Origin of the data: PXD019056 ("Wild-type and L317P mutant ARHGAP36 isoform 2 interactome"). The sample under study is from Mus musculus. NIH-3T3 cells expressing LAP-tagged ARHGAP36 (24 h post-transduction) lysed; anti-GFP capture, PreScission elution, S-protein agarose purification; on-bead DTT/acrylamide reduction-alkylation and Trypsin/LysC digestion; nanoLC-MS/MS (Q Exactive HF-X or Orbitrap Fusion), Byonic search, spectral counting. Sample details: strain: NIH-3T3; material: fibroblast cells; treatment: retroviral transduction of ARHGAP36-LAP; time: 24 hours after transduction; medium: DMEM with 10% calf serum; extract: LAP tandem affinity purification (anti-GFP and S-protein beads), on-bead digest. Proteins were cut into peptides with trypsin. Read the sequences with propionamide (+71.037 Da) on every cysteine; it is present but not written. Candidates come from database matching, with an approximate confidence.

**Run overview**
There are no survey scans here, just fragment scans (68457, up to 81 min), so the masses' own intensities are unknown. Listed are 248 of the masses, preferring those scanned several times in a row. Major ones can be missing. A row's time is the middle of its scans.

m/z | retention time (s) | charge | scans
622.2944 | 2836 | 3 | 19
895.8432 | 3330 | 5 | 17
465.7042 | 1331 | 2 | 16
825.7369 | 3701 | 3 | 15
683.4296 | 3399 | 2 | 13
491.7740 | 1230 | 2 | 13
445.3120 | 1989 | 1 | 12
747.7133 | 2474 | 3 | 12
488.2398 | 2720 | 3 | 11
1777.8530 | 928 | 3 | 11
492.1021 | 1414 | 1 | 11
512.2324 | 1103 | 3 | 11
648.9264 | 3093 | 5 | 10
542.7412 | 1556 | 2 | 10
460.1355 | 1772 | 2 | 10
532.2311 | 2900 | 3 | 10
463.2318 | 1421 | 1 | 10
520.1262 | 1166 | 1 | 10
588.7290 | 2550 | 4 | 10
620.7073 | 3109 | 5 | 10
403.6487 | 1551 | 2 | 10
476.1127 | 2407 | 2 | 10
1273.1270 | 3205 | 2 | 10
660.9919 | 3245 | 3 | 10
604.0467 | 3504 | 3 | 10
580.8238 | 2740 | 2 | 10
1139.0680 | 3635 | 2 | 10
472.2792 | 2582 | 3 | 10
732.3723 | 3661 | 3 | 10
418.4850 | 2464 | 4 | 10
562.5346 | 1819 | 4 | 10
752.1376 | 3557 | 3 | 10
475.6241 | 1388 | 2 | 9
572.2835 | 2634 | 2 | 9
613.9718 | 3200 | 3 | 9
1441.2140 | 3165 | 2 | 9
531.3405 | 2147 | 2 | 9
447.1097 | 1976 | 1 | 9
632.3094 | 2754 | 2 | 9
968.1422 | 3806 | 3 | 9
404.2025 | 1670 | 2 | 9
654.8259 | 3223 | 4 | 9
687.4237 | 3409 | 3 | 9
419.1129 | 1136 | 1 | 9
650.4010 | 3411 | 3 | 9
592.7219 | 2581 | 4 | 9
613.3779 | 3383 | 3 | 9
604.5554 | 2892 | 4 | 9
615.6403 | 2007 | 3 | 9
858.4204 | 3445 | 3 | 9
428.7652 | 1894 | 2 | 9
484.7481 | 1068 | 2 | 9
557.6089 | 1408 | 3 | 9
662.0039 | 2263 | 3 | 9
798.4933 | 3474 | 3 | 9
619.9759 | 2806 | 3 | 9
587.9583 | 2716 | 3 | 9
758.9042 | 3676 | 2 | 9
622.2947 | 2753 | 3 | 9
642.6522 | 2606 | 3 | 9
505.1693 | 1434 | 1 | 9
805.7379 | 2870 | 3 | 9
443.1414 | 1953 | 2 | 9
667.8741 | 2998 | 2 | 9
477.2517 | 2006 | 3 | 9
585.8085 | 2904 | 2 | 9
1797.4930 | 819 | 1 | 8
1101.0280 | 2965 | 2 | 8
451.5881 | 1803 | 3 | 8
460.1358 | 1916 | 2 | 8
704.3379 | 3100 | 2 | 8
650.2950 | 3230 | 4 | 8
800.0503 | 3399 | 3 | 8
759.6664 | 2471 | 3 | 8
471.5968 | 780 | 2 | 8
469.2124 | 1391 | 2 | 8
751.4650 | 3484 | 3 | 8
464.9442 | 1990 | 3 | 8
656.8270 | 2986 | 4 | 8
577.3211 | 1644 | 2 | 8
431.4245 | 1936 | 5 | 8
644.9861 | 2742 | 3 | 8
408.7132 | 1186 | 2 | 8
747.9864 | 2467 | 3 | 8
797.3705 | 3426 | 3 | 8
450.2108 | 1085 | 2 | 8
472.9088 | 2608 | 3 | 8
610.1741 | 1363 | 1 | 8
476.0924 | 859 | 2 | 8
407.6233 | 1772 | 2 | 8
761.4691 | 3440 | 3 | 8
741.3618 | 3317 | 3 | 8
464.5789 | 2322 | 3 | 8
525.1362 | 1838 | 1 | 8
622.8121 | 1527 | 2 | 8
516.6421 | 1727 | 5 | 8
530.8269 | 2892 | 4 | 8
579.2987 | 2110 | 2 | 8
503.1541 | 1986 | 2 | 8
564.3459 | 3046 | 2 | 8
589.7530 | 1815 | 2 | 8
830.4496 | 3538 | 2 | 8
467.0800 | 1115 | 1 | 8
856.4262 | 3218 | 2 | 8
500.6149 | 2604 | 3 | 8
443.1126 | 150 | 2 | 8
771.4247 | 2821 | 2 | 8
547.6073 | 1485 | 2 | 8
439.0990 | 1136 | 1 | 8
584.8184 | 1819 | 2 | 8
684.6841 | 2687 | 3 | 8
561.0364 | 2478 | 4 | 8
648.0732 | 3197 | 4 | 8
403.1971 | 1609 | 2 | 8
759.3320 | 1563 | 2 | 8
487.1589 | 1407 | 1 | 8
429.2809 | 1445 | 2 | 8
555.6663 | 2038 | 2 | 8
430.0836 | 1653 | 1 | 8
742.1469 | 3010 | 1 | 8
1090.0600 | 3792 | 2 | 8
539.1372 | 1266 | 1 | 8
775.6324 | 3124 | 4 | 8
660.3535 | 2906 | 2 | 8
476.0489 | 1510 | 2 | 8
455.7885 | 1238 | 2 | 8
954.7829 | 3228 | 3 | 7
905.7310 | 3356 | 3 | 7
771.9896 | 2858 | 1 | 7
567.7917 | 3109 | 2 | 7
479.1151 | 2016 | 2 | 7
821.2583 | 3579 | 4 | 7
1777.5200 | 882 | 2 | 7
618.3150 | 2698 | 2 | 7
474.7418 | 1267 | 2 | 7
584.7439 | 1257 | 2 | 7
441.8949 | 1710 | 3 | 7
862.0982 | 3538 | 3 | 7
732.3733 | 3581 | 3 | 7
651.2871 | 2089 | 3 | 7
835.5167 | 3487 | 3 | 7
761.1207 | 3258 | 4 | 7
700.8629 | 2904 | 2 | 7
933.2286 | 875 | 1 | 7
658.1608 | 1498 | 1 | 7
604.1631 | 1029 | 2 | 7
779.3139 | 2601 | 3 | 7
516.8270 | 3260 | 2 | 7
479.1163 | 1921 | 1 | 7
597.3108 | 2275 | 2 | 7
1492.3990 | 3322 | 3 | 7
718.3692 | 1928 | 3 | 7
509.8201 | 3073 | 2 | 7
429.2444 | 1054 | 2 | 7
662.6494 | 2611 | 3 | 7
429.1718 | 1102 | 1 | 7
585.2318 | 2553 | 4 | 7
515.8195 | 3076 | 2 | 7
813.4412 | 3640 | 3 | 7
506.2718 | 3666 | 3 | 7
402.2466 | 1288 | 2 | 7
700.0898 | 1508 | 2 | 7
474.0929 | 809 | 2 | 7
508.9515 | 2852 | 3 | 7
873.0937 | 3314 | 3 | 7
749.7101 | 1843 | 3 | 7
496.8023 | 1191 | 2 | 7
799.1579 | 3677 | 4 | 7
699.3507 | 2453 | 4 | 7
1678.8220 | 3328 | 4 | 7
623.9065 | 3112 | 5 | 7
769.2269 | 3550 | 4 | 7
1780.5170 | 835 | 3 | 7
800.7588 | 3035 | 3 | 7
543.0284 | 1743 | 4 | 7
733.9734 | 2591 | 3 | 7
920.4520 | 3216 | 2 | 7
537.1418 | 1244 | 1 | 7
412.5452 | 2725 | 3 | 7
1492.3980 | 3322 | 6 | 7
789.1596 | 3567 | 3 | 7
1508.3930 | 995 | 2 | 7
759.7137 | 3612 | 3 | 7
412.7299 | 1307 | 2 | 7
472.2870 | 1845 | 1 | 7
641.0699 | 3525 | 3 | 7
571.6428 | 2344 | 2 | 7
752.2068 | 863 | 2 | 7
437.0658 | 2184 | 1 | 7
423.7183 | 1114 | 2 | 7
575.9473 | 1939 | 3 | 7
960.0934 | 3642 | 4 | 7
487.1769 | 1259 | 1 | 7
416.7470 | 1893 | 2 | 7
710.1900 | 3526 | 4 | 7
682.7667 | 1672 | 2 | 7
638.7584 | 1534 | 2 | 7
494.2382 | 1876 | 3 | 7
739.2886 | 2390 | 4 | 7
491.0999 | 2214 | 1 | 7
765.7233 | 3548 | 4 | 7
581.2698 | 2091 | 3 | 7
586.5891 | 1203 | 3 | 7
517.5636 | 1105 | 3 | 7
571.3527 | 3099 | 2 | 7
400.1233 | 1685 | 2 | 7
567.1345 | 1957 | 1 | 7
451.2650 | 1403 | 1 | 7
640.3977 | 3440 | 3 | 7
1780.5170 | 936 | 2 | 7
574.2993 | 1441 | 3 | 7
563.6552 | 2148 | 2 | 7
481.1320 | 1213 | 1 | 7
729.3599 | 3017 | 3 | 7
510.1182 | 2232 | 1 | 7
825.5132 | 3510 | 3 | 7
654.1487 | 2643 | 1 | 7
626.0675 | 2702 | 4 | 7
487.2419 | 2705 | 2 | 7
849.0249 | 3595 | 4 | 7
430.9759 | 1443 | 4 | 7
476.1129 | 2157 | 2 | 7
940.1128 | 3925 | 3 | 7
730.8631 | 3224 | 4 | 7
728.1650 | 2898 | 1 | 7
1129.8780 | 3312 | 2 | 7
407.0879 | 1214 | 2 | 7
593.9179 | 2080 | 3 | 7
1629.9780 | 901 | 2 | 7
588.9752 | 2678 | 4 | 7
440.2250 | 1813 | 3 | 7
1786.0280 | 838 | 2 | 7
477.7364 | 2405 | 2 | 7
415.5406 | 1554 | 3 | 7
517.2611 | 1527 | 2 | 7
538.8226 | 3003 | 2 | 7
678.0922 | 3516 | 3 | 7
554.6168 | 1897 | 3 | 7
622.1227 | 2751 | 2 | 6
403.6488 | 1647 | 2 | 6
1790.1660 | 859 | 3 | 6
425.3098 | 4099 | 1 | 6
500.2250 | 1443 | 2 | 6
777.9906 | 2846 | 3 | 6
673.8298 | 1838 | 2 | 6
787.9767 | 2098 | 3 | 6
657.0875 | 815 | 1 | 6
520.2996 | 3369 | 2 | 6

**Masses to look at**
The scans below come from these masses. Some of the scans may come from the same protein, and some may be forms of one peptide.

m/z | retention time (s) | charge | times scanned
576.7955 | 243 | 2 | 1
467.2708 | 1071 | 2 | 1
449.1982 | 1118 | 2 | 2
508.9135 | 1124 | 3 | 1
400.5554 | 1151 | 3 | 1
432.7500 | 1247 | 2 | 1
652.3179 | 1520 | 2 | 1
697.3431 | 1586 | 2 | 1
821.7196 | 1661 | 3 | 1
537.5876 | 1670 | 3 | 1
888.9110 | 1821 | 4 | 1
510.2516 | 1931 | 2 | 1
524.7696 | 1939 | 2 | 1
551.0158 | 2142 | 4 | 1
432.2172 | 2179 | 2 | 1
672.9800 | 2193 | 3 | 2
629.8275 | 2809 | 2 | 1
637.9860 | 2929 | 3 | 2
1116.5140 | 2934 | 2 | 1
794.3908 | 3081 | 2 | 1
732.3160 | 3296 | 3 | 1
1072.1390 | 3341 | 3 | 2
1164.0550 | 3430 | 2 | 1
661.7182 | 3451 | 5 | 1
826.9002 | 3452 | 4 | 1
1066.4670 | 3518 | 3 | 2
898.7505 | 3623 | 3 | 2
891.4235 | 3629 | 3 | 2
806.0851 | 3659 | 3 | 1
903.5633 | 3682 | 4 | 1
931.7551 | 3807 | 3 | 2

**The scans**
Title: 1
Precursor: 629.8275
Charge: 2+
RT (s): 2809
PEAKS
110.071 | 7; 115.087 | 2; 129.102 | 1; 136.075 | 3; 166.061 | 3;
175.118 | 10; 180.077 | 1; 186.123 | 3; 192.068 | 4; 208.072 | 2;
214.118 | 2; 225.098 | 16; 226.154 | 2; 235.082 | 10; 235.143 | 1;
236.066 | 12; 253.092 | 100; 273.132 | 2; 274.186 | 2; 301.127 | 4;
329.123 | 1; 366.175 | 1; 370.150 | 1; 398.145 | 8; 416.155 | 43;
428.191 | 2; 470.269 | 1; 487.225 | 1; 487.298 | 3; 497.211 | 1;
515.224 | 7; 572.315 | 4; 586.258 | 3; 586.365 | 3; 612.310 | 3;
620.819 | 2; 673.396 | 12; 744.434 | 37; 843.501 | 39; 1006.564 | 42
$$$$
Putative peptide: NWDVDDLLLR [0.75]
From: Probable tubulin polyglutamylase TTLL2 (Ttll2, A4Q9E4), if the peptide is right
Fragment ions: 175.12 is y1 | 744.43 is y6 | 843.50 is y7 | 301.13 is b2 | 416.16 is b3 | 515.22 is b4 | 398.15 is b3-H2O | 497.21 is b4-H2O | 273.13 is a2 | 620.82 is precursor-H2O++

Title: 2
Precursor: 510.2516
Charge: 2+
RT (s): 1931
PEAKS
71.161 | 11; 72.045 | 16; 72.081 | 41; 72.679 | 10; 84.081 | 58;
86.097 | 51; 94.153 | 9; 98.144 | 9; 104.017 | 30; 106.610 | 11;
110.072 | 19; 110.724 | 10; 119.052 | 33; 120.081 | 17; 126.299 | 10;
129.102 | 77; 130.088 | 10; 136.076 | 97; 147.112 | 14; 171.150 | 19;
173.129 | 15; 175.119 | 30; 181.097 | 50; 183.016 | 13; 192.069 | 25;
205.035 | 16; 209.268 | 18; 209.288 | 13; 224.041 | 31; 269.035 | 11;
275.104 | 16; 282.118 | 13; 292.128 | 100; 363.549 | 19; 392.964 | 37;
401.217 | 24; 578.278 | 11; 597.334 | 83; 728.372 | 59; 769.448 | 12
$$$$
Putative peptide: YQMPVPER [0.95]
From: Interleukin-1 receptor-like 1 (Il1rl1, P14719)
Fragment ions: 175.12 is y1 | 401.22 is y3 | 597.33 is y5 | 728.37 is y6 | 292.13 is b2 | 275.10 is b2-NH3 | 72.08 is Imm-V | 136.08 is Imm-Y

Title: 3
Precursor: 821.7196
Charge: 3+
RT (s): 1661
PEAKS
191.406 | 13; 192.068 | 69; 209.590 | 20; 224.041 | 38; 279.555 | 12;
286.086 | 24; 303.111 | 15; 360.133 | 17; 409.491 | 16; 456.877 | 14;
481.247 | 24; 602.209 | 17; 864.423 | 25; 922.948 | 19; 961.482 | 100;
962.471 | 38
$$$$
Putative peptide: QCGQMPATATTAAAQPPTAHGPER [0.60]
From: BAG family molecular chaperone regulator 3 (Bag3, Q9JLV1), if the peptide is right
Fragment ions: 864.42 is y8 | 961.48 is y9 | 481.25 is y9++ | 922.95 is y19++ | 303.11 is b2 | 360.13 is b3 | 286.09 is b2-NH3 | 602.21 is b5-NH3

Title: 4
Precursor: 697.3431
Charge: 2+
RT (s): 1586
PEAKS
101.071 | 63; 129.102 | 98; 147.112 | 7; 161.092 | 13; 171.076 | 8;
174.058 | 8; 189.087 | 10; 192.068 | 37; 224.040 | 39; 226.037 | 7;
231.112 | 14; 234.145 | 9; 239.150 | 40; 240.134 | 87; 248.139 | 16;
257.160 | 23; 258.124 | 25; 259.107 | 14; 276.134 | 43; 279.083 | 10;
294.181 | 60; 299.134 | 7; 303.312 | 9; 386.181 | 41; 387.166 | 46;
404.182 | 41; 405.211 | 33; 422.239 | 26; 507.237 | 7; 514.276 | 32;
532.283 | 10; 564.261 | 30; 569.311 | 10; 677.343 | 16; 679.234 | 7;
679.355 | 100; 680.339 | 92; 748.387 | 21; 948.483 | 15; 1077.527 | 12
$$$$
Putative peptide: STQESLAIGGTDSK [0.99]
From: Leucine-rich repeat-containing protein 41 (Lrrc41, Q8K1C9)
Fragment ions: 147.11 is y1 | 234.15 is y2 | 507.24 is y5 | 564.26 is y6 | 677.34 is y7 | 748.39 is y8 | 948.48 is y10 | 1077.53 is y11 | 189.09 is b2 | 129.10 is y1-H2O | 422.24 is y9-H2O++ | 171.08 is b2-H2O | 299.13 is b3-H2O | 161.09 is a2 | 101.07 is Imm-Q

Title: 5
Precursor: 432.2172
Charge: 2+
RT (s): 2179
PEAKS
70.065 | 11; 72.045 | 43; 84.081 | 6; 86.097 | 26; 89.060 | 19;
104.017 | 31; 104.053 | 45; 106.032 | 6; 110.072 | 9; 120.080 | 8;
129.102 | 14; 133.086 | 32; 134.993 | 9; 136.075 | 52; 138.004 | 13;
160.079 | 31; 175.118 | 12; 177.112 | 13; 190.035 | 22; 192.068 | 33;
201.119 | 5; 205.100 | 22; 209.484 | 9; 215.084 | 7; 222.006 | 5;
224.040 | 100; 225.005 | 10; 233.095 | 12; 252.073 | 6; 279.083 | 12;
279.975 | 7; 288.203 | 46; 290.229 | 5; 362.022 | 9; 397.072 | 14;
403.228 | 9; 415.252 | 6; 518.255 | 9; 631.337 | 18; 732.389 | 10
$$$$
Putative peptide: MTVEDLR [0.99]
From: Cancer-associated gene 1 protein homolog (Cage1, Q5IR70)
Fragment ions: 175.12 is y1 | 288.20 is y2 | 403.23 is y3 | 631.34 is y5 | 732.39 is y6 | 233.10 is b2 | 215.08 is b2-H2O | 205.10 is a2 | 86.10 is Imm-L/I | 104.05 is Imm-M

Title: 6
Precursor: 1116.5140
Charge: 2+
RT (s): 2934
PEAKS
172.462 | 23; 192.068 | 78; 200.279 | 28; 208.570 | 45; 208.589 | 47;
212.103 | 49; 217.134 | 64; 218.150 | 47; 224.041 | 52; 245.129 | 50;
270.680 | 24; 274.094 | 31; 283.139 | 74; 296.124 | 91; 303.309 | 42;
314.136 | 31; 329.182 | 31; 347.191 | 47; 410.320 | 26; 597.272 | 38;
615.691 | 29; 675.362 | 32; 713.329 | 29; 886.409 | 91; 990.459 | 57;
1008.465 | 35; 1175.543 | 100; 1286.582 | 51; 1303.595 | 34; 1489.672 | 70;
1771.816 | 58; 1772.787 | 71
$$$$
Putative peptide: DTPFPNAWQGQGEETQVEAK [0.99]
From: Adipocyte enhancer-binding protein 1 (Aebp1, Q640N1)
Fragment ions: 218.15 is y2 | 347.19 is y3 | 675.36 is y6 | 990.46 is y9 | 1175.54 is y11 | 1303.60 is y12 | 1489.67 is y13 | 1771.82 is y16 | 886.41 is y16++ | 1008.47 is y18++ | 314.14 is b3 | 329.18 is y3-H2O | 1286.58 is y12-NH3 | 296.12 is b3-H2O | 212.10 is internal-PN | 217.13 is internal-PF-CO | 245.13 is internal-PF | 283.14 is internal-PNA | 597.27 is internal-PNAWQ

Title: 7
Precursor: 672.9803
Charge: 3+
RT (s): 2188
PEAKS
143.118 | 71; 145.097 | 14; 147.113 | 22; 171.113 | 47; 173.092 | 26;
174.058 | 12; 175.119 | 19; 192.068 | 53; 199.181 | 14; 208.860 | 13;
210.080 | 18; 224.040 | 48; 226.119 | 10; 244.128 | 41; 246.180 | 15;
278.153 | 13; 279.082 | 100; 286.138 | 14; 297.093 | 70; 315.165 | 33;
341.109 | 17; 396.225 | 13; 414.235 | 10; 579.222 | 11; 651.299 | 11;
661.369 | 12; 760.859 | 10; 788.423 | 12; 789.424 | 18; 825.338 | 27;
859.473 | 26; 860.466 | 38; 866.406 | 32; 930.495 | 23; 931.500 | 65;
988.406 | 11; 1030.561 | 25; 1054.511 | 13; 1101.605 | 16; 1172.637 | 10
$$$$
Putative peptide: AVDPDGDGHVSWDEYKVK [0.90]
From: 45 kDa calcium-binding protein (Sdf4, Q61112)
Fragment ions: 147.11 is y1 | 246.18 is y2 | 1054.51 is y8 | 866.41 is y15++ | 171.11 is b2 | 286.14 is b3 | 143.12 is a2
Probable second peptide in the scan: TAAAVAAQSGILDR (2+), giving 173.09 is b2 | 175.12 is y1 | 244.13 is b3 | 315.17 is b4 | 414.24 is b5 | 788.42 is y7 | 930.50 is y9

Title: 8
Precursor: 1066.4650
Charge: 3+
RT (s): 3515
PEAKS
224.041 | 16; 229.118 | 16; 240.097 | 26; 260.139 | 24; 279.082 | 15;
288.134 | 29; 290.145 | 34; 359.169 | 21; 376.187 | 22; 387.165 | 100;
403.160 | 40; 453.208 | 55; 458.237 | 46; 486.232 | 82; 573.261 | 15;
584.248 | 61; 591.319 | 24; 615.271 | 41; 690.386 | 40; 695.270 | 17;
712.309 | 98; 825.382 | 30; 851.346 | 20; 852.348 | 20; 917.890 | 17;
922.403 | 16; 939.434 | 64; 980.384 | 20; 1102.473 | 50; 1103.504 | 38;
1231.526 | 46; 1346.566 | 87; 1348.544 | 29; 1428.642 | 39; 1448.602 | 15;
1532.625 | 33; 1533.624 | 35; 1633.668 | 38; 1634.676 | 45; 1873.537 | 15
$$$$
Putative peptide: (-17.03)-QQFVEYDKNSDGAVTWDEYNIQMYDR [0.99]
From: Reticulocalbin-2 (Rcn2, Q8BP92)
Fragment ions: 290.15 is y2 | 453.21 is y3 | 584.25 is y4 | 712.31 is y5 | 825.38 is y6 | 939.43 is y7 | 1231.53 is y9 | 1346.57 is y10 | 1532.63 is y11 | 1633.67 is y12 | 240.10 is b2 | 387.17 is b3 | 486.23 is b4 | 615.27 is b5 | 695.27 is y5-NH3 | 922.40 is y7-NH3 | 1448.60 is b13-NH3 | 917.89 is b16-NH3++ | 359.17 is a3 | 458.24 is a4 | 229.12 is internal-VE | 260.14 is internal-TW-CO | 288.13 is internal-TW | 376.19 is internal-FVE | 403.16 is internal-TWD | 1533.62 is y11 isotope | 1634.68 is y12 isotope

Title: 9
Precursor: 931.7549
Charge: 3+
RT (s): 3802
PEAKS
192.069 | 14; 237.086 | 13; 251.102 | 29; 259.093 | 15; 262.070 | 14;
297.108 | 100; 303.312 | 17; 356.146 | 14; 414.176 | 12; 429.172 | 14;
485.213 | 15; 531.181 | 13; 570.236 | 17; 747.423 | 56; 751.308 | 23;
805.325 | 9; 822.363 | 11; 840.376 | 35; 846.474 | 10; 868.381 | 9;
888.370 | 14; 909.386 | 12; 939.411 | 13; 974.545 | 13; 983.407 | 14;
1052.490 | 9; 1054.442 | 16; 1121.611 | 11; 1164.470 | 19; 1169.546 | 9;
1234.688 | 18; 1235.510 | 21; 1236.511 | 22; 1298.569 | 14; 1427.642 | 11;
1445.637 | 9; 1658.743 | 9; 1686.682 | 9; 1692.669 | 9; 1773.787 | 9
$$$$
Putative peptide: ANQDSGPGLSLEEFIAFEHPEEVDY [0.90]
From: Reticulocalbin-2 (Rcn2, Q8BP92)
Fragment ions: 297.11 is y2 | 751.31 is y6 | 888.37 is y7 | 1164.47 is y9 | 1235.51 is y10 | 429.17 is b4 | 840.38 is b9 | 1169.55 is b12 | 1298.57 is b13 | 1445.64 is b14 | 868.38 is y14-H2O++ | 822.36 is b9-H2O | 909.39 is b10-H2O | 1427.64 is b14-H2O | 259.09 is internal-EE | 414.18 is internal-FEH | 485.21 is internal-AFEH | 570.24 is internal-PEEVD | 1236.51 is y10 isotope

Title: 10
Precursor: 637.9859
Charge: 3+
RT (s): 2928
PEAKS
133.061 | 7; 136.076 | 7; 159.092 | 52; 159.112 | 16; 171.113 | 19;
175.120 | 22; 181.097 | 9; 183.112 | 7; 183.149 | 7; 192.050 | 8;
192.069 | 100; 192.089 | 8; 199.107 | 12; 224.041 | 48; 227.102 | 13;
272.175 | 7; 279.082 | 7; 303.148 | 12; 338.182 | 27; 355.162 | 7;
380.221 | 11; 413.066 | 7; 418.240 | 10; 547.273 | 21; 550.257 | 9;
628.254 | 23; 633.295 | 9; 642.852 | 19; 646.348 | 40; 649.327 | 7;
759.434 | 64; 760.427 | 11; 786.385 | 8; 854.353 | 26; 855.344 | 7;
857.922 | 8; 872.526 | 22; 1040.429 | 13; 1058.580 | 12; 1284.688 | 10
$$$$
Putative peptide: PTANEDPEWILVEKDR [0.99]
From: Reticulocalbin-2 (Rcn2, Q8BP92)
Fragment ions: 175.12 is y1 | 418.24 is y3 | 547.27 is y4 | 646.35 is y5 | 759.43 is y6 | 380.22 is y6++ | 872.53 is y7 | 1058.58 is y8 | 1284.69 is y10 | 642.85 is y10++ | 199.11 is b2 | 628.25 is b6 | 854.35 is b8 | 1040.43 is b9 | 181.10 is b2-H2O | 171.11 is a2 | 227.10 is internal-PE | 159.09 is Imm-W

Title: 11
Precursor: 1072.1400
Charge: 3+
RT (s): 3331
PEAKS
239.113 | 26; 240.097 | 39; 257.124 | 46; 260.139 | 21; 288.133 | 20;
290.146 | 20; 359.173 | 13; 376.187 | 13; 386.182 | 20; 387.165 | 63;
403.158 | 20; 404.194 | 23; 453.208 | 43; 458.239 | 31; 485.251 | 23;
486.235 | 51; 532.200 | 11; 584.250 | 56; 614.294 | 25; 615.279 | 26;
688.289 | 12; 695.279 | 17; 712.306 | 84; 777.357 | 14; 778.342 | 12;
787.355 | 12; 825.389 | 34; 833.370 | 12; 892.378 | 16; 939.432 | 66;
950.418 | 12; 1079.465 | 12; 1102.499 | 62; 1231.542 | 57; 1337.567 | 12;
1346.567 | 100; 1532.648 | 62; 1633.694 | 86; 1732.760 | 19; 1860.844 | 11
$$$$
Against scan 8, the neutral mass is about 17.03 Da heavier. Shared peaks include scan 8's y4, y5, y6, y7, y9, y10, y11 and y12. Moved by the same mass: scan 8's b2 to 257.12, b3 to 404.19.
Putative peptide: QQFVEYDKNSDGAVTWDEYNIQMYDR [0.99]
From: Reticulocalbin-2 (Rcn2, Q8BP92)
Fragment ions: 290.15 is y2 | 453.21 is y3 | 584.25 is y4 | 712.31 is y5 | 825.39 is y6 | 939.43 is y7 | 1102.50 is y8 | 1231.54 is y9 | 1346.57 is y10 | 1532.65 is y11 | 1633.69 is y12 | 1732.76 is y13 | 257.12 is b2 | 404.19 is b3 | 695.28 is y5-NH3 | 239.11 is b2-H2O | 240.10 is b2-NH3 | 386.18 is b3-H2O | 387.17 is b3-NH3 | 485.25 is b4-H2O | 486.24 is b4-NH3 | 614.29 is b5-H2O | 615.28 is b5-NH3 | 777.36 is b6-H2O | 778.34 is b6-NH3 | 892.38 is b7-H2O | 1337.57 is b11-NH3 | 833.37 is b15-NH3++ | 260.14 is internal-TW-CO | 288.13 is internal-TW | 376.19 is internal-FVE | 403.16 is internal-TWD | 458.24 is internal-AVTW | 532.20 is internal-TWDE

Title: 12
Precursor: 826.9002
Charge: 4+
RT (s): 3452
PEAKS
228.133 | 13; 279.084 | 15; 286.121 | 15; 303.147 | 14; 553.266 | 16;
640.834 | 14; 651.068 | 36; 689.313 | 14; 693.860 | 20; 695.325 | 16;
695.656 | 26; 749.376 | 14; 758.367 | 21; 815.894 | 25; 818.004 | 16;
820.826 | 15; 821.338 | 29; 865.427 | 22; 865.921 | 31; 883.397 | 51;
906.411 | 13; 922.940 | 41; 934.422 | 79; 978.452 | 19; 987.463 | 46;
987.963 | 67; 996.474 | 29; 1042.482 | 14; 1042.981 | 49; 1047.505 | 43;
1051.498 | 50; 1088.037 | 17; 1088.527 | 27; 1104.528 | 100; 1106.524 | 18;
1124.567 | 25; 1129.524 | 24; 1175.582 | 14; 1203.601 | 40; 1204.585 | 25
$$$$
Putative peptide: ADYDREALLGVQEDVDEYVKLGHEEQQR [0.99]
From: Reticulocalbin-2 (Rcn2, Q8BP92)
Fragment ions: 689.31 is y5 | 883.40 is y7 | 996.47 is y8 | 1124.57 is y9 | 693.86 is y11++ | 758.37 is y12++ | 815.89 is y13++ | 865.43 is y14++ | 922.94 is y15++ | 987.46 is y16++ | 1051.50 is y17++ | 1129.52 is y19++ | 821.34 is b7 | 934.42 is b8 | 1047.51 is b9 | 1104.53 is b10 | 1203.60 is b11 | 749.38 is y12-H2O++ | 978.45 is y16-H2O++ | 1042.48 is y17-H2O++ | 1042.98 is y17-NH3++ | 228.13 is internal-VQ | 865.92 is y14++ isotope | 987.96 is y16++ isotope

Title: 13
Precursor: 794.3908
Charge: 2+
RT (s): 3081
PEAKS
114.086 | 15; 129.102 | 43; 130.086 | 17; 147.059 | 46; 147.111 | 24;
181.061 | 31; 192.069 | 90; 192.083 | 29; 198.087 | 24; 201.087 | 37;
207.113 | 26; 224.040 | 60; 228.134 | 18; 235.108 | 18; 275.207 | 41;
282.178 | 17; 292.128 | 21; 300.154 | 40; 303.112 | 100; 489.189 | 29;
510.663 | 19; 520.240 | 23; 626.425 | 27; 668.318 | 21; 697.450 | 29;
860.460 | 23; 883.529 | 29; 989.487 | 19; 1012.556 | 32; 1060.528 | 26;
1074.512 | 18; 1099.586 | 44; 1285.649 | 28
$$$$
Putative peptide: CQWSEADAPLAVVK [0.99]
From: Scaffold attachment factor B1 (Safb, D3YXK2) (or a close relative)
Fragment ions: 147.11 is y1 | 626.43 is y6 | 697.45 is y7 | 883.53 is y9 | 1012.56 is y10 | 1099.59 is y11 | 1285.65 is y12 | 303.11 is b2 | 489.19 is b3 | 129.10 is y1-H2O | 130.09 is y1-NH3 | 147.06 is a1 | 282.18 is internal-APL

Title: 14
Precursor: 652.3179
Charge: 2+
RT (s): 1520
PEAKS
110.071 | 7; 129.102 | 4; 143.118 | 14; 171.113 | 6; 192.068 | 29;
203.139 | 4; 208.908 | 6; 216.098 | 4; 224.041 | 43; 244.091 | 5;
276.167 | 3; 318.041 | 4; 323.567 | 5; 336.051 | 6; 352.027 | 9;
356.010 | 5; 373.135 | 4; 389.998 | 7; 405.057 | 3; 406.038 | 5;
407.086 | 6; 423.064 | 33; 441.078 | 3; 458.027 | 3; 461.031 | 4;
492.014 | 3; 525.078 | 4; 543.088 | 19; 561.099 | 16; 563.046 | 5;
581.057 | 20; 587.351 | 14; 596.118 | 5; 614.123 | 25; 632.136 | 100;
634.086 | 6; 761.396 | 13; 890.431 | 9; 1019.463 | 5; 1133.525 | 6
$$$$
Putative peptide: AVNEECPTITR [0.90]
From: Adipocyte enhancer-binding protein 1 (Aebp1, Q640N1)
Fragment ions: 276.17 is y2 | 587.35 is y5 | 761.40 is y6 | 890.43 is y7 | 1133.53 is y9 | 171.11 is b2 | 143.12 is a2

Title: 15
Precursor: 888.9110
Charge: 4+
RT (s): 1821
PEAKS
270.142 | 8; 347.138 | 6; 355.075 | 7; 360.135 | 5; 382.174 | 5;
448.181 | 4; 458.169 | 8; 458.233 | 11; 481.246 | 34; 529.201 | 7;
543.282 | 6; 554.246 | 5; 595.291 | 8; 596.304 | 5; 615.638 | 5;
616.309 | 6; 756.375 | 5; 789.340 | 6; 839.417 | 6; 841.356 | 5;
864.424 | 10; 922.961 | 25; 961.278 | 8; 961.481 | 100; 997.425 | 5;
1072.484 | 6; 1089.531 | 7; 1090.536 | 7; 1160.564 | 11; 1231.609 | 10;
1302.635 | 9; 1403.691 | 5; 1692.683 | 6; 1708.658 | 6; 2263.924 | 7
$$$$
Putative peptide: GGMTEAAQTDKQCGQMPATATTAAAQPPTAHGPER [0.90]
From: BAG family molecular chaperone regulator 3 (Bag3, Q9JLV1)
Fragment ions: 458.23 is y4 | 595.29 is y5 | 864.42 is y8 | 961.48 is y9 | 481.25 is y9++ | 1089.53 is y10 | 1160.56 is y11 | 1231.61 is y12 | 616.31 is y12++ | 1302.64 is y13 | 1403.69 is y14 | 922.96 is y19++ | 615.64 is y19+++ | 347.14 is b4 | 789.34 is b15++ | 458.17 is b5-H2O | 529.20 is b6-H2O | 1072.48 is b11-H2O | 270.14 is internal-PAT | 1090.54 is y10 isotope

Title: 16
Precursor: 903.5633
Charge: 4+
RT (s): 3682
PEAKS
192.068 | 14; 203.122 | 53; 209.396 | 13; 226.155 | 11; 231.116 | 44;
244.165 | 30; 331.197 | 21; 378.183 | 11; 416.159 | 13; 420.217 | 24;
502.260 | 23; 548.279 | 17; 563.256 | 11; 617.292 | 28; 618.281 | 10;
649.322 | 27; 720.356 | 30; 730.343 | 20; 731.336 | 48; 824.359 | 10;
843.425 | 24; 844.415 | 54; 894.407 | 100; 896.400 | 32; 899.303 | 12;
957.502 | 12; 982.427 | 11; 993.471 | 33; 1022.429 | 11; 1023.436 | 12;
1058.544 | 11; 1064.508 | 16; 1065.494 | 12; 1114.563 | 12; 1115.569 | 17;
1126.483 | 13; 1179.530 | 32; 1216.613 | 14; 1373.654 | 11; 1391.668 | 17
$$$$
Putative peptide: no confident match

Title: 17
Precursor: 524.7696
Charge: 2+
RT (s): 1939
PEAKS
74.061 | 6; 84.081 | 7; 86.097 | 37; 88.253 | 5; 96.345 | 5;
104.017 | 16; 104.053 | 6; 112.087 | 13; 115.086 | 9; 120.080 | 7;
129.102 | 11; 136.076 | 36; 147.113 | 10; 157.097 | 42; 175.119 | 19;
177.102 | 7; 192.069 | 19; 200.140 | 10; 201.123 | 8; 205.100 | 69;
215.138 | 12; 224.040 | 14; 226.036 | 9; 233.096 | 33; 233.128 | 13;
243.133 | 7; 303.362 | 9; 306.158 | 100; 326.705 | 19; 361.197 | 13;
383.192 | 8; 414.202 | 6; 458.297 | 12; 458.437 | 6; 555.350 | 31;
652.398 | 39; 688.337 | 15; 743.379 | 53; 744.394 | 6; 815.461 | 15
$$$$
Putative peptide: GFRPGLDMR [0.90]
From: Liprin-beta-1 (Ppfibp1, Q8C8U0)
Fragment ions: 175.12 is y1 | 306.16 is y2 | 688.34 is y6 | 205.10 is b2 | 361.20 is b3 | 743.38 is b7 | 177.10 is a2 | 383.19 is internal-PGLD | 86.10 is Imm-L/I | 104.05 is Imm-M | 112.09 is Imm-R-NH3 | 120.08 is Imm-F

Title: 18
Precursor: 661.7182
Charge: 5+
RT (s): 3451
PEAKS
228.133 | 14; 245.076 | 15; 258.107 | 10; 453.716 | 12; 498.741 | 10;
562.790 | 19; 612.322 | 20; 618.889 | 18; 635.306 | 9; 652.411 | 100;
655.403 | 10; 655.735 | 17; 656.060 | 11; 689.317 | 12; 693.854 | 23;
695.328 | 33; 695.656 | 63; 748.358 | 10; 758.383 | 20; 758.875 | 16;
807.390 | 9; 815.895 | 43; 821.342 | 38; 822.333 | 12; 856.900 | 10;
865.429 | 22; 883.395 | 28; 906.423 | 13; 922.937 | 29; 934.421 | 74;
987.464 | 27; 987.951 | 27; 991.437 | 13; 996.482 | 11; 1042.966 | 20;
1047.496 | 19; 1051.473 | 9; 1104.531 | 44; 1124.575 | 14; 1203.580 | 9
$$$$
Same neutral mass as scan 12, at another charge and at about the same time. Shared peaks include that scan's y8, y9, y11++, y12++, y13++, y14++, y15++ and y16++.
Putative peptide: ADYDREALLGVQEDVDEYVKLGHEEQQR [0.99]
From: Reticulocalbin-2 (Rcn2, Q8BP92)
Fragment ions: 689.32 is y5 | 883.40 is y7 | 996.48 is y8 | 498.74 is y8++ | 1124.58 is y9 | 562.79 is y9++ | 612.32 is y10++ | 693.85 is y11++ | 758.38 is y12++ | 815.90 is y13++ | 865.43 is y14++ | 922.94 is y15++ | 987.46 is y16++ | 1051.47 is y17++ | 821.34 is b7 | 934.42 is b8 | 1047.50 is b9 | 1104.53 is b10 | 1203.58 is b11 | 807.39 is y13-NH3++ | 856.90 is y14-NH3++ | 1042.97 is y17-NH3++ | 906.42 is a8 | 228.13 is internal-VQ | 245.08 is internal-ED | 258.11 is internal-QE

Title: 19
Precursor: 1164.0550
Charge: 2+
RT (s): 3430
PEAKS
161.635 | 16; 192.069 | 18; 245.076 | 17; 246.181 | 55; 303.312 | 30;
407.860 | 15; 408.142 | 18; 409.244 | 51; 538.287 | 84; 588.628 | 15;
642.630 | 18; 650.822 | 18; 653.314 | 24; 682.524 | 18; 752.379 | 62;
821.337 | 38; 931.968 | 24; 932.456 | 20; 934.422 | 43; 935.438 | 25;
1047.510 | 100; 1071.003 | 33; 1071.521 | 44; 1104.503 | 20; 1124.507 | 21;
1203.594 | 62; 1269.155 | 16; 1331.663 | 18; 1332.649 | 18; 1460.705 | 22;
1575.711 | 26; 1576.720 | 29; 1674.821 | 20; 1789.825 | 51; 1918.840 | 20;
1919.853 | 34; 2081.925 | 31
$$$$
Relative to scan 18, this peptide measures about 977.46 Da lighter. Shared peaks include that scan's b7, b8, b9 and b11.
Putative peptide: ADYDREALLGVQEDVDEYVK [0.99]
From: Reticulocalbin-2 (Rcn2, Q8BP92)
Fragment ions: 246.18 is y2 | 409.24 is y3 | 538.29 is y4 | 653.31 is y5 | 752.38 is y6 | 1124.51 is y9 | 931.97 is y16++ | 1071.00 is y18++ | 821.34 is b7 | 934.42 is b8 | 1047.51 is b9 | 1203.59 is b11 | 1331.66 is b12 | 1460.71 is b13 | 1575.71 is b14 | 1674.82 is b15 | 1789.83 is b16 | 1918.84 is b17 | 2081.93 is b18 | 245.08 is internal-ED | 408.14 is internal-DEY | 1576.72 is b14 isotope | 1919.85 is b17 isotope

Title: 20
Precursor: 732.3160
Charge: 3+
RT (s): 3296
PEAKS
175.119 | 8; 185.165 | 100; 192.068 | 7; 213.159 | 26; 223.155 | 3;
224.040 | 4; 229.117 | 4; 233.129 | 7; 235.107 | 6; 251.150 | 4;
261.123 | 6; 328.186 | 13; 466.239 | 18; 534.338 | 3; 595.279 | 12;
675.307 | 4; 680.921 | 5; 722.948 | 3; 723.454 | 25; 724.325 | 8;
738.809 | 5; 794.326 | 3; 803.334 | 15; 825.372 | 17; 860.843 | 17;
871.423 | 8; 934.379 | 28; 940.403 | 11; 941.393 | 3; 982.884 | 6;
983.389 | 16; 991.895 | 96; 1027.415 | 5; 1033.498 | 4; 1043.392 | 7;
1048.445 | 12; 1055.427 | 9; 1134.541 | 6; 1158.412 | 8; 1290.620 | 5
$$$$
Putative peptide: VIDFDENTALDDTEEGSFR with a sodium ion in place of a proton (+21.982 Da); the site is not settled [0.90]
From: Reticulocalbin-2 (Rcn2, Q8BP92)
Fragment ions: 175.12 is y1 | 466.24 is y4 | 595.28 is y5 | 724.33 is y6 | 825.37 is y7 | 940.40 is y8 | 1055.43 is y9 | 803.33 is y14++ | 860.84 is y15++ | 934.38 is y16++ | 991.90 is y17++ | 1048.45 is y18++ | 213.16 is b2 | 328.19 is b3 | 794.33 is y14-H2O++ | 982.88 is y17-H2O++ | 983.39 is y17-NH3++ | 185.17 is a2 | 229.12 is internal-ID | 235.11 is internal-SF

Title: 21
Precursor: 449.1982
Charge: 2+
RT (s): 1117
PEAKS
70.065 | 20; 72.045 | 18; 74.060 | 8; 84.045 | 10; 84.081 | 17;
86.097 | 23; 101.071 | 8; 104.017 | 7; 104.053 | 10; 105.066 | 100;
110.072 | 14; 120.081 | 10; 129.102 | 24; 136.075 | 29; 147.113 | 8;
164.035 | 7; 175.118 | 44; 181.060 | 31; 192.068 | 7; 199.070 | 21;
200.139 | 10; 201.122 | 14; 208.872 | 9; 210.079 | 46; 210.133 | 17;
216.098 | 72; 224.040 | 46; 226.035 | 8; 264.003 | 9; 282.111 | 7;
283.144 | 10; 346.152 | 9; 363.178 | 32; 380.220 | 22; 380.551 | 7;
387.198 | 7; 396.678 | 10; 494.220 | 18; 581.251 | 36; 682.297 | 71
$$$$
Putative peptide: SQTSMGMR [0.99]
From: Calcium uptake protein 1, mitochondrial (Micu1, Q8VCX5)
Fragment ions: 175.12 is y1 | 363.18 is y3 | 494.22 is y4 | 581.25 is y5 | 682.30 is y6 | 216.10 is b2 | 346.15 is y3-NH3 | 396.68 is y7-H2O++ | 199.07 is b2-NH3 | 74.06 is Imm-T | 84.05 is Imm-Q-NH3 | 101.07 is Imm-Q | 104.05 is Imm-M

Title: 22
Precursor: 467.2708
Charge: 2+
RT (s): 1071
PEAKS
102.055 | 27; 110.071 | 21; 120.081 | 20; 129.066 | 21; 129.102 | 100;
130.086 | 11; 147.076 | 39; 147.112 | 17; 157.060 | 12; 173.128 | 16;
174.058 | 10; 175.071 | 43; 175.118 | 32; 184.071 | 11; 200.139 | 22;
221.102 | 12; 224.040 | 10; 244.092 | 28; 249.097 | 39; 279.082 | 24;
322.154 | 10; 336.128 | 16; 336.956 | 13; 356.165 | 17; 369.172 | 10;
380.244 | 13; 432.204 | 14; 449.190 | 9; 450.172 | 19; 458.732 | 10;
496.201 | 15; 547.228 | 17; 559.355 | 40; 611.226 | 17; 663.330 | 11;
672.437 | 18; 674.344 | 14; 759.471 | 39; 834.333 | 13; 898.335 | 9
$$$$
Putative peptide: SSSLGNLKK [0.99]
From: Liprin-beta-1 (Ppfibp1, Q8C8U0)
Fragment ions: 147.11 is y1 | 559.36 is y5 | 672.44 is y6 | 759.47 is y7 | 380.24 is y7++ | 175.07 is b2 | 432.20 is b5 | 129.10 is y1-H2O | 130.09 is y1-NH3 | 157.06 is b2-H2O | 244.09 is b3-H2O | 147.08 is a2

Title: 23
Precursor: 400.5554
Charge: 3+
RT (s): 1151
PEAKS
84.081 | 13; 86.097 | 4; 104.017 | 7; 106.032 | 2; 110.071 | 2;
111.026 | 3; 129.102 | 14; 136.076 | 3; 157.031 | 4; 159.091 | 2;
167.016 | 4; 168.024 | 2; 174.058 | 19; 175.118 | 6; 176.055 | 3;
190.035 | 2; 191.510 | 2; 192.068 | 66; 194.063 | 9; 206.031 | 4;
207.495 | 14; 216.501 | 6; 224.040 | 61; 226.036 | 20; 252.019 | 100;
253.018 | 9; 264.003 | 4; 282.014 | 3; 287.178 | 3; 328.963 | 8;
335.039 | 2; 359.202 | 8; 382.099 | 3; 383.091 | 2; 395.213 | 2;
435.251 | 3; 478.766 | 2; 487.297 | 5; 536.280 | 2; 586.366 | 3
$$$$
Putative peptide: KDSPWVKPSR [0.90]
From: Histone-lysine N-methyltransferase EHMT2 (Ehmt2, Q9Z148)
Fragment ions: 175.12 is y1 | 359.20 is y3 | 487.30 is y4 | 586.37 is y5 | 435.25 is y7++ | 478.77 is y8++ | 536.28 is y9++ | 84.08 is Imm-K-NH3 | 159.09 is Imm-W

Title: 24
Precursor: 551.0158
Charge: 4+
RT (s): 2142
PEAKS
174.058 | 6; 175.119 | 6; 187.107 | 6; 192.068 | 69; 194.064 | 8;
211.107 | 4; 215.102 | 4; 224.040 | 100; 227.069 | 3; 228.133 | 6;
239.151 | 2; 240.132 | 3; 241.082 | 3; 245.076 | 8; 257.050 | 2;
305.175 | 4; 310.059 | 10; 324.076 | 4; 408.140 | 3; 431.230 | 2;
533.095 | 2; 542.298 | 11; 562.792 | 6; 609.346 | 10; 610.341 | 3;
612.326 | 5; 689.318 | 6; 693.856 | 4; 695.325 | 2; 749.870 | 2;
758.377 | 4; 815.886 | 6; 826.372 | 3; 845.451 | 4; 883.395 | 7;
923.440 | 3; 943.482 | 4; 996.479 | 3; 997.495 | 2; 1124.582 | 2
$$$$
Compared with scan 18, this peptide measures about 1103.52 Da lighter. Shared peaks include that scan's y7, y8, y9, y9++, y10++, y11++, y12++ and y13++.
Putative peptide: VQEDVDEYVKLGHEEQQR [0.99]
From: Reticulocalbin-2 (Rcn2, Q8BP92)
Fragment ions: 175.12 is y1 | 431.23 is y3 | 689.32 is y5 | 826.37 is y6 | 883.40 is y7 | 996.48 is y8 | 1124.58 is y9 | 562.79 is y9++ | 612.33 is y10++ | 693.86 is y11++ | 758.38 is y12++ | 815.89 is y13++ | 228.13 is b2 | 749.87 is y12-NH3++ | 211.11 is b2-NH3

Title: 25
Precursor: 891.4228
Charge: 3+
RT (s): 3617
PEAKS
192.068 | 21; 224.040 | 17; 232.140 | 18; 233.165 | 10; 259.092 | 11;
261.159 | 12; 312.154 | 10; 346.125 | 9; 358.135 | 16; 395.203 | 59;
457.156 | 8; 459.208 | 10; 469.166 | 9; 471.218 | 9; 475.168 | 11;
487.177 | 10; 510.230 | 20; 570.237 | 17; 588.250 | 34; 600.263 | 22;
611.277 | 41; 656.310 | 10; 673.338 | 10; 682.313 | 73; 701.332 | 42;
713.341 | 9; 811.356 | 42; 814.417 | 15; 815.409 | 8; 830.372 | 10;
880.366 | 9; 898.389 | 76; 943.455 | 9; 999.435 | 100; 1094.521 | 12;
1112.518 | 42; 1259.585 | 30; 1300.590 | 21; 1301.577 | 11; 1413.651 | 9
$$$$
Putative peptide: LSEEEILENQDLFLTSEATDYGR [0.99]
From: Reticulocalbin-2 (Rcn2, Q8BP92)
Fragment ions: 232.14 is y2 | 395.20 is y3 | 510.23 is y4 | 611.28 is y5 | 682.31 is y6 | 811.36 is y7 | 898.39 is y8 | 999.44 is y9 | 1112.52 is y10 | 1259.59 is y11 | 459.21 is b4 | 588.25 is b5 | 701.33 is b6 | 814.42 is b7 | 943.46 is b8 | 1300.59 is b11 | 312.15 is b3-H2O | 570.24 is b5-H2O | 673.34 is a6 | 233.17 is internal-LF-CO | 259.09 is internal-EE | 261.16 is internal-LF | 346.13 is internal-SEE | 358.14 is internal-NQD | 471.22 is internal-NQDL | 475.17 is internal-SEEE | 487.18 is internal-ENQD

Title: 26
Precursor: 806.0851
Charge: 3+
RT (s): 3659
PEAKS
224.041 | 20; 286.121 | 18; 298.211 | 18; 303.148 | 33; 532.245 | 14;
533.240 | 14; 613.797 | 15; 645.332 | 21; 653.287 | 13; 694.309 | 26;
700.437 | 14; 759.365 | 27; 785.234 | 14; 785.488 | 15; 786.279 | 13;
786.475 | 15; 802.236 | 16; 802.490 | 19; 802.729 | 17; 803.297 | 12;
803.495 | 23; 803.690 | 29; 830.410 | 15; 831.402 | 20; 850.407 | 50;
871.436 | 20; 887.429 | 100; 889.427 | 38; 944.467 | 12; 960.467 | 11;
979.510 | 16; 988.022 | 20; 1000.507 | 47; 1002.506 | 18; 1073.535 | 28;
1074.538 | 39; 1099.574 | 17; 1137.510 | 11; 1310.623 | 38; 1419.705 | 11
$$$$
Putative peptide: AIISWMEKNPFVLGANLNGGER [0.90]
From: Adipocyte enhancer-binding protein 1 (Aebp1, Q640N1)
Fragment ions: 532.25 is y5 | 645.33 is y6 | 759.37 is y7 | 830.41 is y8 | 887.43 is y9 | 1000.51 is y10 | 1099.57 is y11 | 298.21 is b3 | 831.40 is b7 | 1073.54 is b9

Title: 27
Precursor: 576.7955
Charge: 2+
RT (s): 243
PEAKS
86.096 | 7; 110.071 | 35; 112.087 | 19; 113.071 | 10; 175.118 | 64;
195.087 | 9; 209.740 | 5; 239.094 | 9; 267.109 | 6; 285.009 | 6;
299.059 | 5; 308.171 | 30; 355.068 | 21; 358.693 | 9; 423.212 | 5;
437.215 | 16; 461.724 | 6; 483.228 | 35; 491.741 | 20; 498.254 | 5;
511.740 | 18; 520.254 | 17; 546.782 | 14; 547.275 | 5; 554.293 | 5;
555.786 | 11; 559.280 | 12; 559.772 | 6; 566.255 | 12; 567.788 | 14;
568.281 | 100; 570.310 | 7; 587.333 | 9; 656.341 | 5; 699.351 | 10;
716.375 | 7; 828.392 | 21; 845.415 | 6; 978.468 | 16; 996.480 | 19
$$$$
Putative peptide: LGHEEQQRR [0.99]
From: Reticulocalbin-2 (Rcn2, Q8BP92)
Fragment ions: 175.12 is y1 | 587.33 is y4 | 716.38 is y5 | 358.69 is y5++ | 845.42 is y6 | 423.21 is y6++ | 491.74 is y7++ | 520.25 is y8++ | 308.17 is b3 | 437.22 is b4 | 566.26 is b5 | 978.47 is b8 | 570.31 is y4-NH3 | 699.35 is y5-NH3 | 828.39 is y6-NH3 | 483.23 is y7-NH3++ | 511.74 is y8-NH3++ | 567.79 is precursor-H2O++ | 568.28 is precursor-NH3++ | 195.09 is internal-GH | 267.11 is internal-HE | 86.10 is Imm-L/I | 110.07 is Imm-H | 112.09 is Imm-R-NH3

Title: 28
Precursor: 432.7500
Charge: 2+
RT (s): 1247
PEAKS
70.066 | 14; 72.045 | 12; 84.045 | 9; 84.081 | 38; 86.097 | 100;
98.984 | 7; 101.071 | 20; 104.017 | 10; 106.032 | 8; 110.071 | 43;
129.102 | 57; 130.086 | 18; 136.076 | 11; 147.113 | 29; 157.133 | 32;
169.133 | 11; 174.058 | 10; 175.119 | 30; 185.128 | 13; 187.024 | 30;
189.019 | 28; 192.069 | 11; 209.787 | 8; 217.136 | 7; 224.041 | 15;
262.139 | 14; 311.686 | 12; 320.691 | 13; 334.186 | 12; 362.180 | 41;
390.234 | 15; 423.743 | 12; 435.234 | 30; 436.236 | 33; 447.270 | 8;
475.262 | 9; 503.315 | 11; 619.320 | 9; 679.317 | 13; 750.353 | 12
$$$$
Putative peptide: (-17.03)-QLHLKDK [0.99]
From: Reticulocalbin-2 (Rcn2, Q8BP92)
Fragment ions: 147.11 is y1 | 262.14 is y2 | 390.23 is y3 | 503.32 is y4 | 320.69 is y5++ | 362.18 is b3 | 475.26 is b4 | 129.10 is y1-H2O | 130.09 is y1-NH3 | 311.69 is y5-H2O++ | 84.05 is a1 | 334.19 is a3 | 447.27 is a4 | 423.74 is precursor-H2O++ | 84.08 is Imm-K-NH3 | 86.10 is Imm-L/I | 101.07 is Imm-Q | 110.07 is Imm-H

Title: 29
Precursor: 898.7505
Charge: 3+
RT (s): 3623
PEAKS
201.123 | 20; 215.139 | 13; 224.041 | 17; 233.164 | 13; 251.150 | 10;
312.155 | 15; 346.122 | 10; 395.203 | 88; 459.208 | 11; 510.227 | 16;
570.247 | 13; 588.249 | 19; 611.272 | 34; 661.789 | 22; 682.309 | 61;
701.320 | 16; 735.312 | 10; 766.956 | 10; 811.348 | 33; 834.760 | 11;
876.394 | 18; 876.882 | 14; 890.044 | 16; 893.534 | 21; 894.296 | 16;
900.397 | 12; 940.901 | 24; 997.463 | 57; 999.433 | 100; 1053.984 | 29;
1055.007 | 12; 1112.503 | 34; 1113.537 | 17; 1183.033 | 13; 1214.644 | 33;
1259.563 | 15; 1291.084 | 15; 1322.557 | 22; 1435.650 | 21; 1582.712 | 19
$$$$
Relative to scan 25, this peptide measures about 21.98 Da heavier. The peaks in common include that scan's y3, y4, y5, y6, y7, y9, y10 and y11. Moved by the same mass: scan 25's b11 to 1322.56.
Putative peptide: LSEEEILENQDLFLTSEATDYGR plus a sodium ion in place of a proton (+21.982 Da), site not determined [0.90]
From: Reticulocalbin-2 (Rcn2, Q8BP92)
Fragment ions: 395.20 is y3 | 510.23 is y4 | 611.27 is y5 | 682.31 is y6 | 811.35 is y7 | 999.43 is y9 | 1112.50 is y10 | 1259.56 is y11 | 876.39 is y15++ | 940.90 is y16++ | 997.46 is y17++ | 1053.98 is y18++ | 1183.03 is y20++ | 1291.08 is y22++ | 201.12 is b2 | 459.21 is b4 | 588.25 is b5 | 701.32 is b6 | 1322.56 is b11 | 1435.65 is b12 | 1582.71 is b13 | 312.16 is b3-H2O | 570.25 is b5-H2O | 215.14 is internal-LT | 346.12 is internal-SEE

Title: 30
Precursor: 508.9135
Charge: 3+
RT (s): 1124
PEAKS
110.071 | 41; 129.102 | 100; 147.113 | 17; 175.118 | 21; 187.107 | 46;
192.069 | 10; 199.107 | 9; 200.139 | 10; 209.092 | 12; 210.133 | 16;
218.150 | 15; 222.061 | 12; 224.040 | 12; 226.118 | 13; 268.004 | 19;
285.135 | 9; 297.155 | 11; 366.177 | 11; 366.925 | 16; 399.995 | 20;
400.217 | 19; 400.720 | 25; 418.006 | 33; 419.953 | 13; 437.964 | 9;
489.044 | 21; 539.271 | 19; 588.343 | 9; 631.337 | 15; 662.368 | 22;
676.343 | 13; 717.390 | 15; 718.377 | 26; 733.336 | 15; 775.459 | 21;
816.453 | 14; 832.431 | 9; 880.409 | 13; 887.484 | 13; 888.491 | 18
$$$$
Putative peptide: EVHPESQSGGGLEAK [0.90]
From: Armadillo repeat-containing X-linked protein 1 (Armcx1, Q9CX83)
Fragment ions: 147.11 is y1 | 218.15 is y2 | 631.34 is y7 | 718.38 is y8 | 366.18 is b3 | 129.10 is y1-H2O | 200.14 is y2-H2O | 110.07 is Imm-H

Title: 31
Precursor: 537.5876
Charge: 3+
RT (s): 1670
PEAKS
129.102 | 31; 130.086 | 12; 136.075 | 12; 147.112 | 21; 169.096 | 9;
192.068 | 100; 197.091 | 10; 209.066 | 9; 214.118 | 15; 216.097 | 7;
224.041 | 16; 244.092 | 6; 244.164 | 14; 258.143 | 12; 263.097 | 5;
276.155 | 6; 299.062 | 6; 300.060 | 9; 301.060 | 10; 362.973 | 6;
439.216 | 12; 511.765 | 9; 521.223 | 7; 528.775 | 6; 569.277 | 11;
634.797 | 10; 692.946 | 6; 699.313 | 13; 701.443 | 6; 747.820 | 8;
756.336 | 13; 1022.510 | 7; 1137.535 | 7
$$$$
Putative peptide: VNEMDGERLQYEK [0.99]
From: Liprin-beta-1 (Ppfibp1, Q8C8U0)
Fragment ions: 147.11 is y1 | 276.16 is y2 | 439.22 is y3 | 1022.51 is y8 | 511.77 is y8++ | 1137.54 is y9 | 569.28 is y9++ | 634.80 is y10++ | 699.31 is y11++ | 756.34 is y12++ | 214.12 is b2 | 129.10 is y1-H2O | 130.09 is y1-NH3 | 258.14 is y2-H2O | 747.82 is y12-NH3++ | 197.09 is b2-NH3 | 216.10 is internal-NE-CO | 244.09 is internal-NE | 136.08 is Imm-Y

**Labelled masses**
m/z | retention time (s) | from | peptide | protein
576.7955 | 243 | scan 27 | LGHEEQQRR | Rcn2
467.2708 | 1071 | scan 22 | SSSLGNLKK | Ppfibp1
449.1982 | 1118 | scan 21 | SQTSMGMR | Micu1
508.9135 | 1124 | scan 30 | EVHPESQSGGGLEAK | Armcx1
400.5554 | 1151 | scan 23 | KDSPWVKPSR | Ehmt2
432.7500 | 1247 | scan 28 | (-17.03)-QLHLKDK | Rcn2
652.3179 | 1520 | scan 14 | AVNEECPTITR | Aebp1
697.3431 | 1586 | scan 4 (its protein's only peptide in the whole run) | STQESLAIGGTDSK | Lrrc41 (rests on one peptide)
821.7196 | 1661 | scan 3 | QCGQMPATATTAAAQPPTAHGPER (uncertain) | Bag3, if the peptide is right
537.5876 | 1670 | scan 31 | VNEMDGERLQYEK | Ppfibp1
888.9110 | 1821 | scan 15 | GGMTEAAQTDKQCGQMPATATTAAAQPPTAHGPER | Bag3
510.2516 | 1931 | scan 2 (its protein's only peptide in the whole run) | YQMPVPER | Il1rl1 (rests on one peptide)
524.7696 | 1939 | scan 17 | GFRPGLDMR | Ppfibp1
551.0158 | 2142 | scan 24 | VQEDVDEYVKLGHEEQQR | Rcn2
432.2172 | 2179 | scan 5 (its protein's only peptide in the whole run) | MTVEDLR | Cage1 (rests on one peptide)
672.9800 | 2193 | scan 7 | AVDPDGDGHVSWDEYKVK | Sdf4
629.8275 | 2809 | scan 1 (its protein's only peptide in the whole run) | NWDVDDLLLR (uncertain) | Ttll2, if the peptide is right (rests on one peptide)
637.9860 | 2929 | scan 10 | PTANEDPEWILVEKDR | Rcn2
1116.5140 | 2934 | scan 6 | DTPFPNAWQGQGEETQVEAK | Aebp1
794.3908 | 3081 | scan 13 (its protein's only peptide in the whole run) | CQWSEADAPLAVVK | Safb (or a close relative) (rests on one peptide)
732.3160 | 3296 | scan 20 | VIDFDENTALDDTEEGSFR plus a sodium ion in place of a proton (+21.982 Da), site not determined | Rcn2
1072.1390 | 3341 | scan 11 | QQFVEYDKNSDGAVTWDEYNIQMYDR | Rcn2
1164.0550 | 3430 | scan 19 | ADYDREALLGVQEDVDEYVK | Rcn2
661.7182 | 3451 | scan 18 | ADYDREALLGVQEDVDEYVKLGHEEQQR | Rcn2
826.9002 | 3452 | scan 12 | ADYDREALLGVQEDVDEYVKLGHEEQQR | Rcn2
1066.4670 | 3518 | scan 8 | (-17.03)-QQFVEYDKNSDGAVTWDEYNIQMYDR | Rcn2
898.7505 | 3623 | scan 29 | LSEEEILENQDLFLTSEATDYGR with a sodium ion in place of a proton (+21.982 Da) (unlocalised) | Rcn2
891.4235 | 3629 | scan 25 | LSEEEILENQDLFLTSEATDYGR | Rcn2
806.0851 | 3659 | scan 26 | AIISWMEKNPFVLGANLNGGER | Aebp1
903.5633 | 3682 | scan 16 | unassigned | -
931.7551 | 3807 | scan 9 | ANQDSGPGLSLEEFIAFEHPEEVDY | Rcn2

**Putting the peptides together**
- Scans 6, 14 and 26: 3 peptides of Adipocyte enhancer-binding protein 1 (Aebp1, Q640N1). These scans cover residues 196-215, 567-577 and 737-758 of its 1128 residues.
- Scans 8, 9, 10, 11, 12, 18, 19, 20, 24, 25, 27, 28 and 29: 10 peptides of Reticulocalbin-2 (Rcn2, Q8BP92). These scans cover residues 40-68, 107-158, 164-188, 222-237 and 286-308 of its 320 residues.
- Scans 17, 22 and 31: 3 peptides of Liprin-beta-1 (Ppfibp1, Q8C8U0). These scans cover residues 214-226, 433-441 and 899-907 of its 969 residues.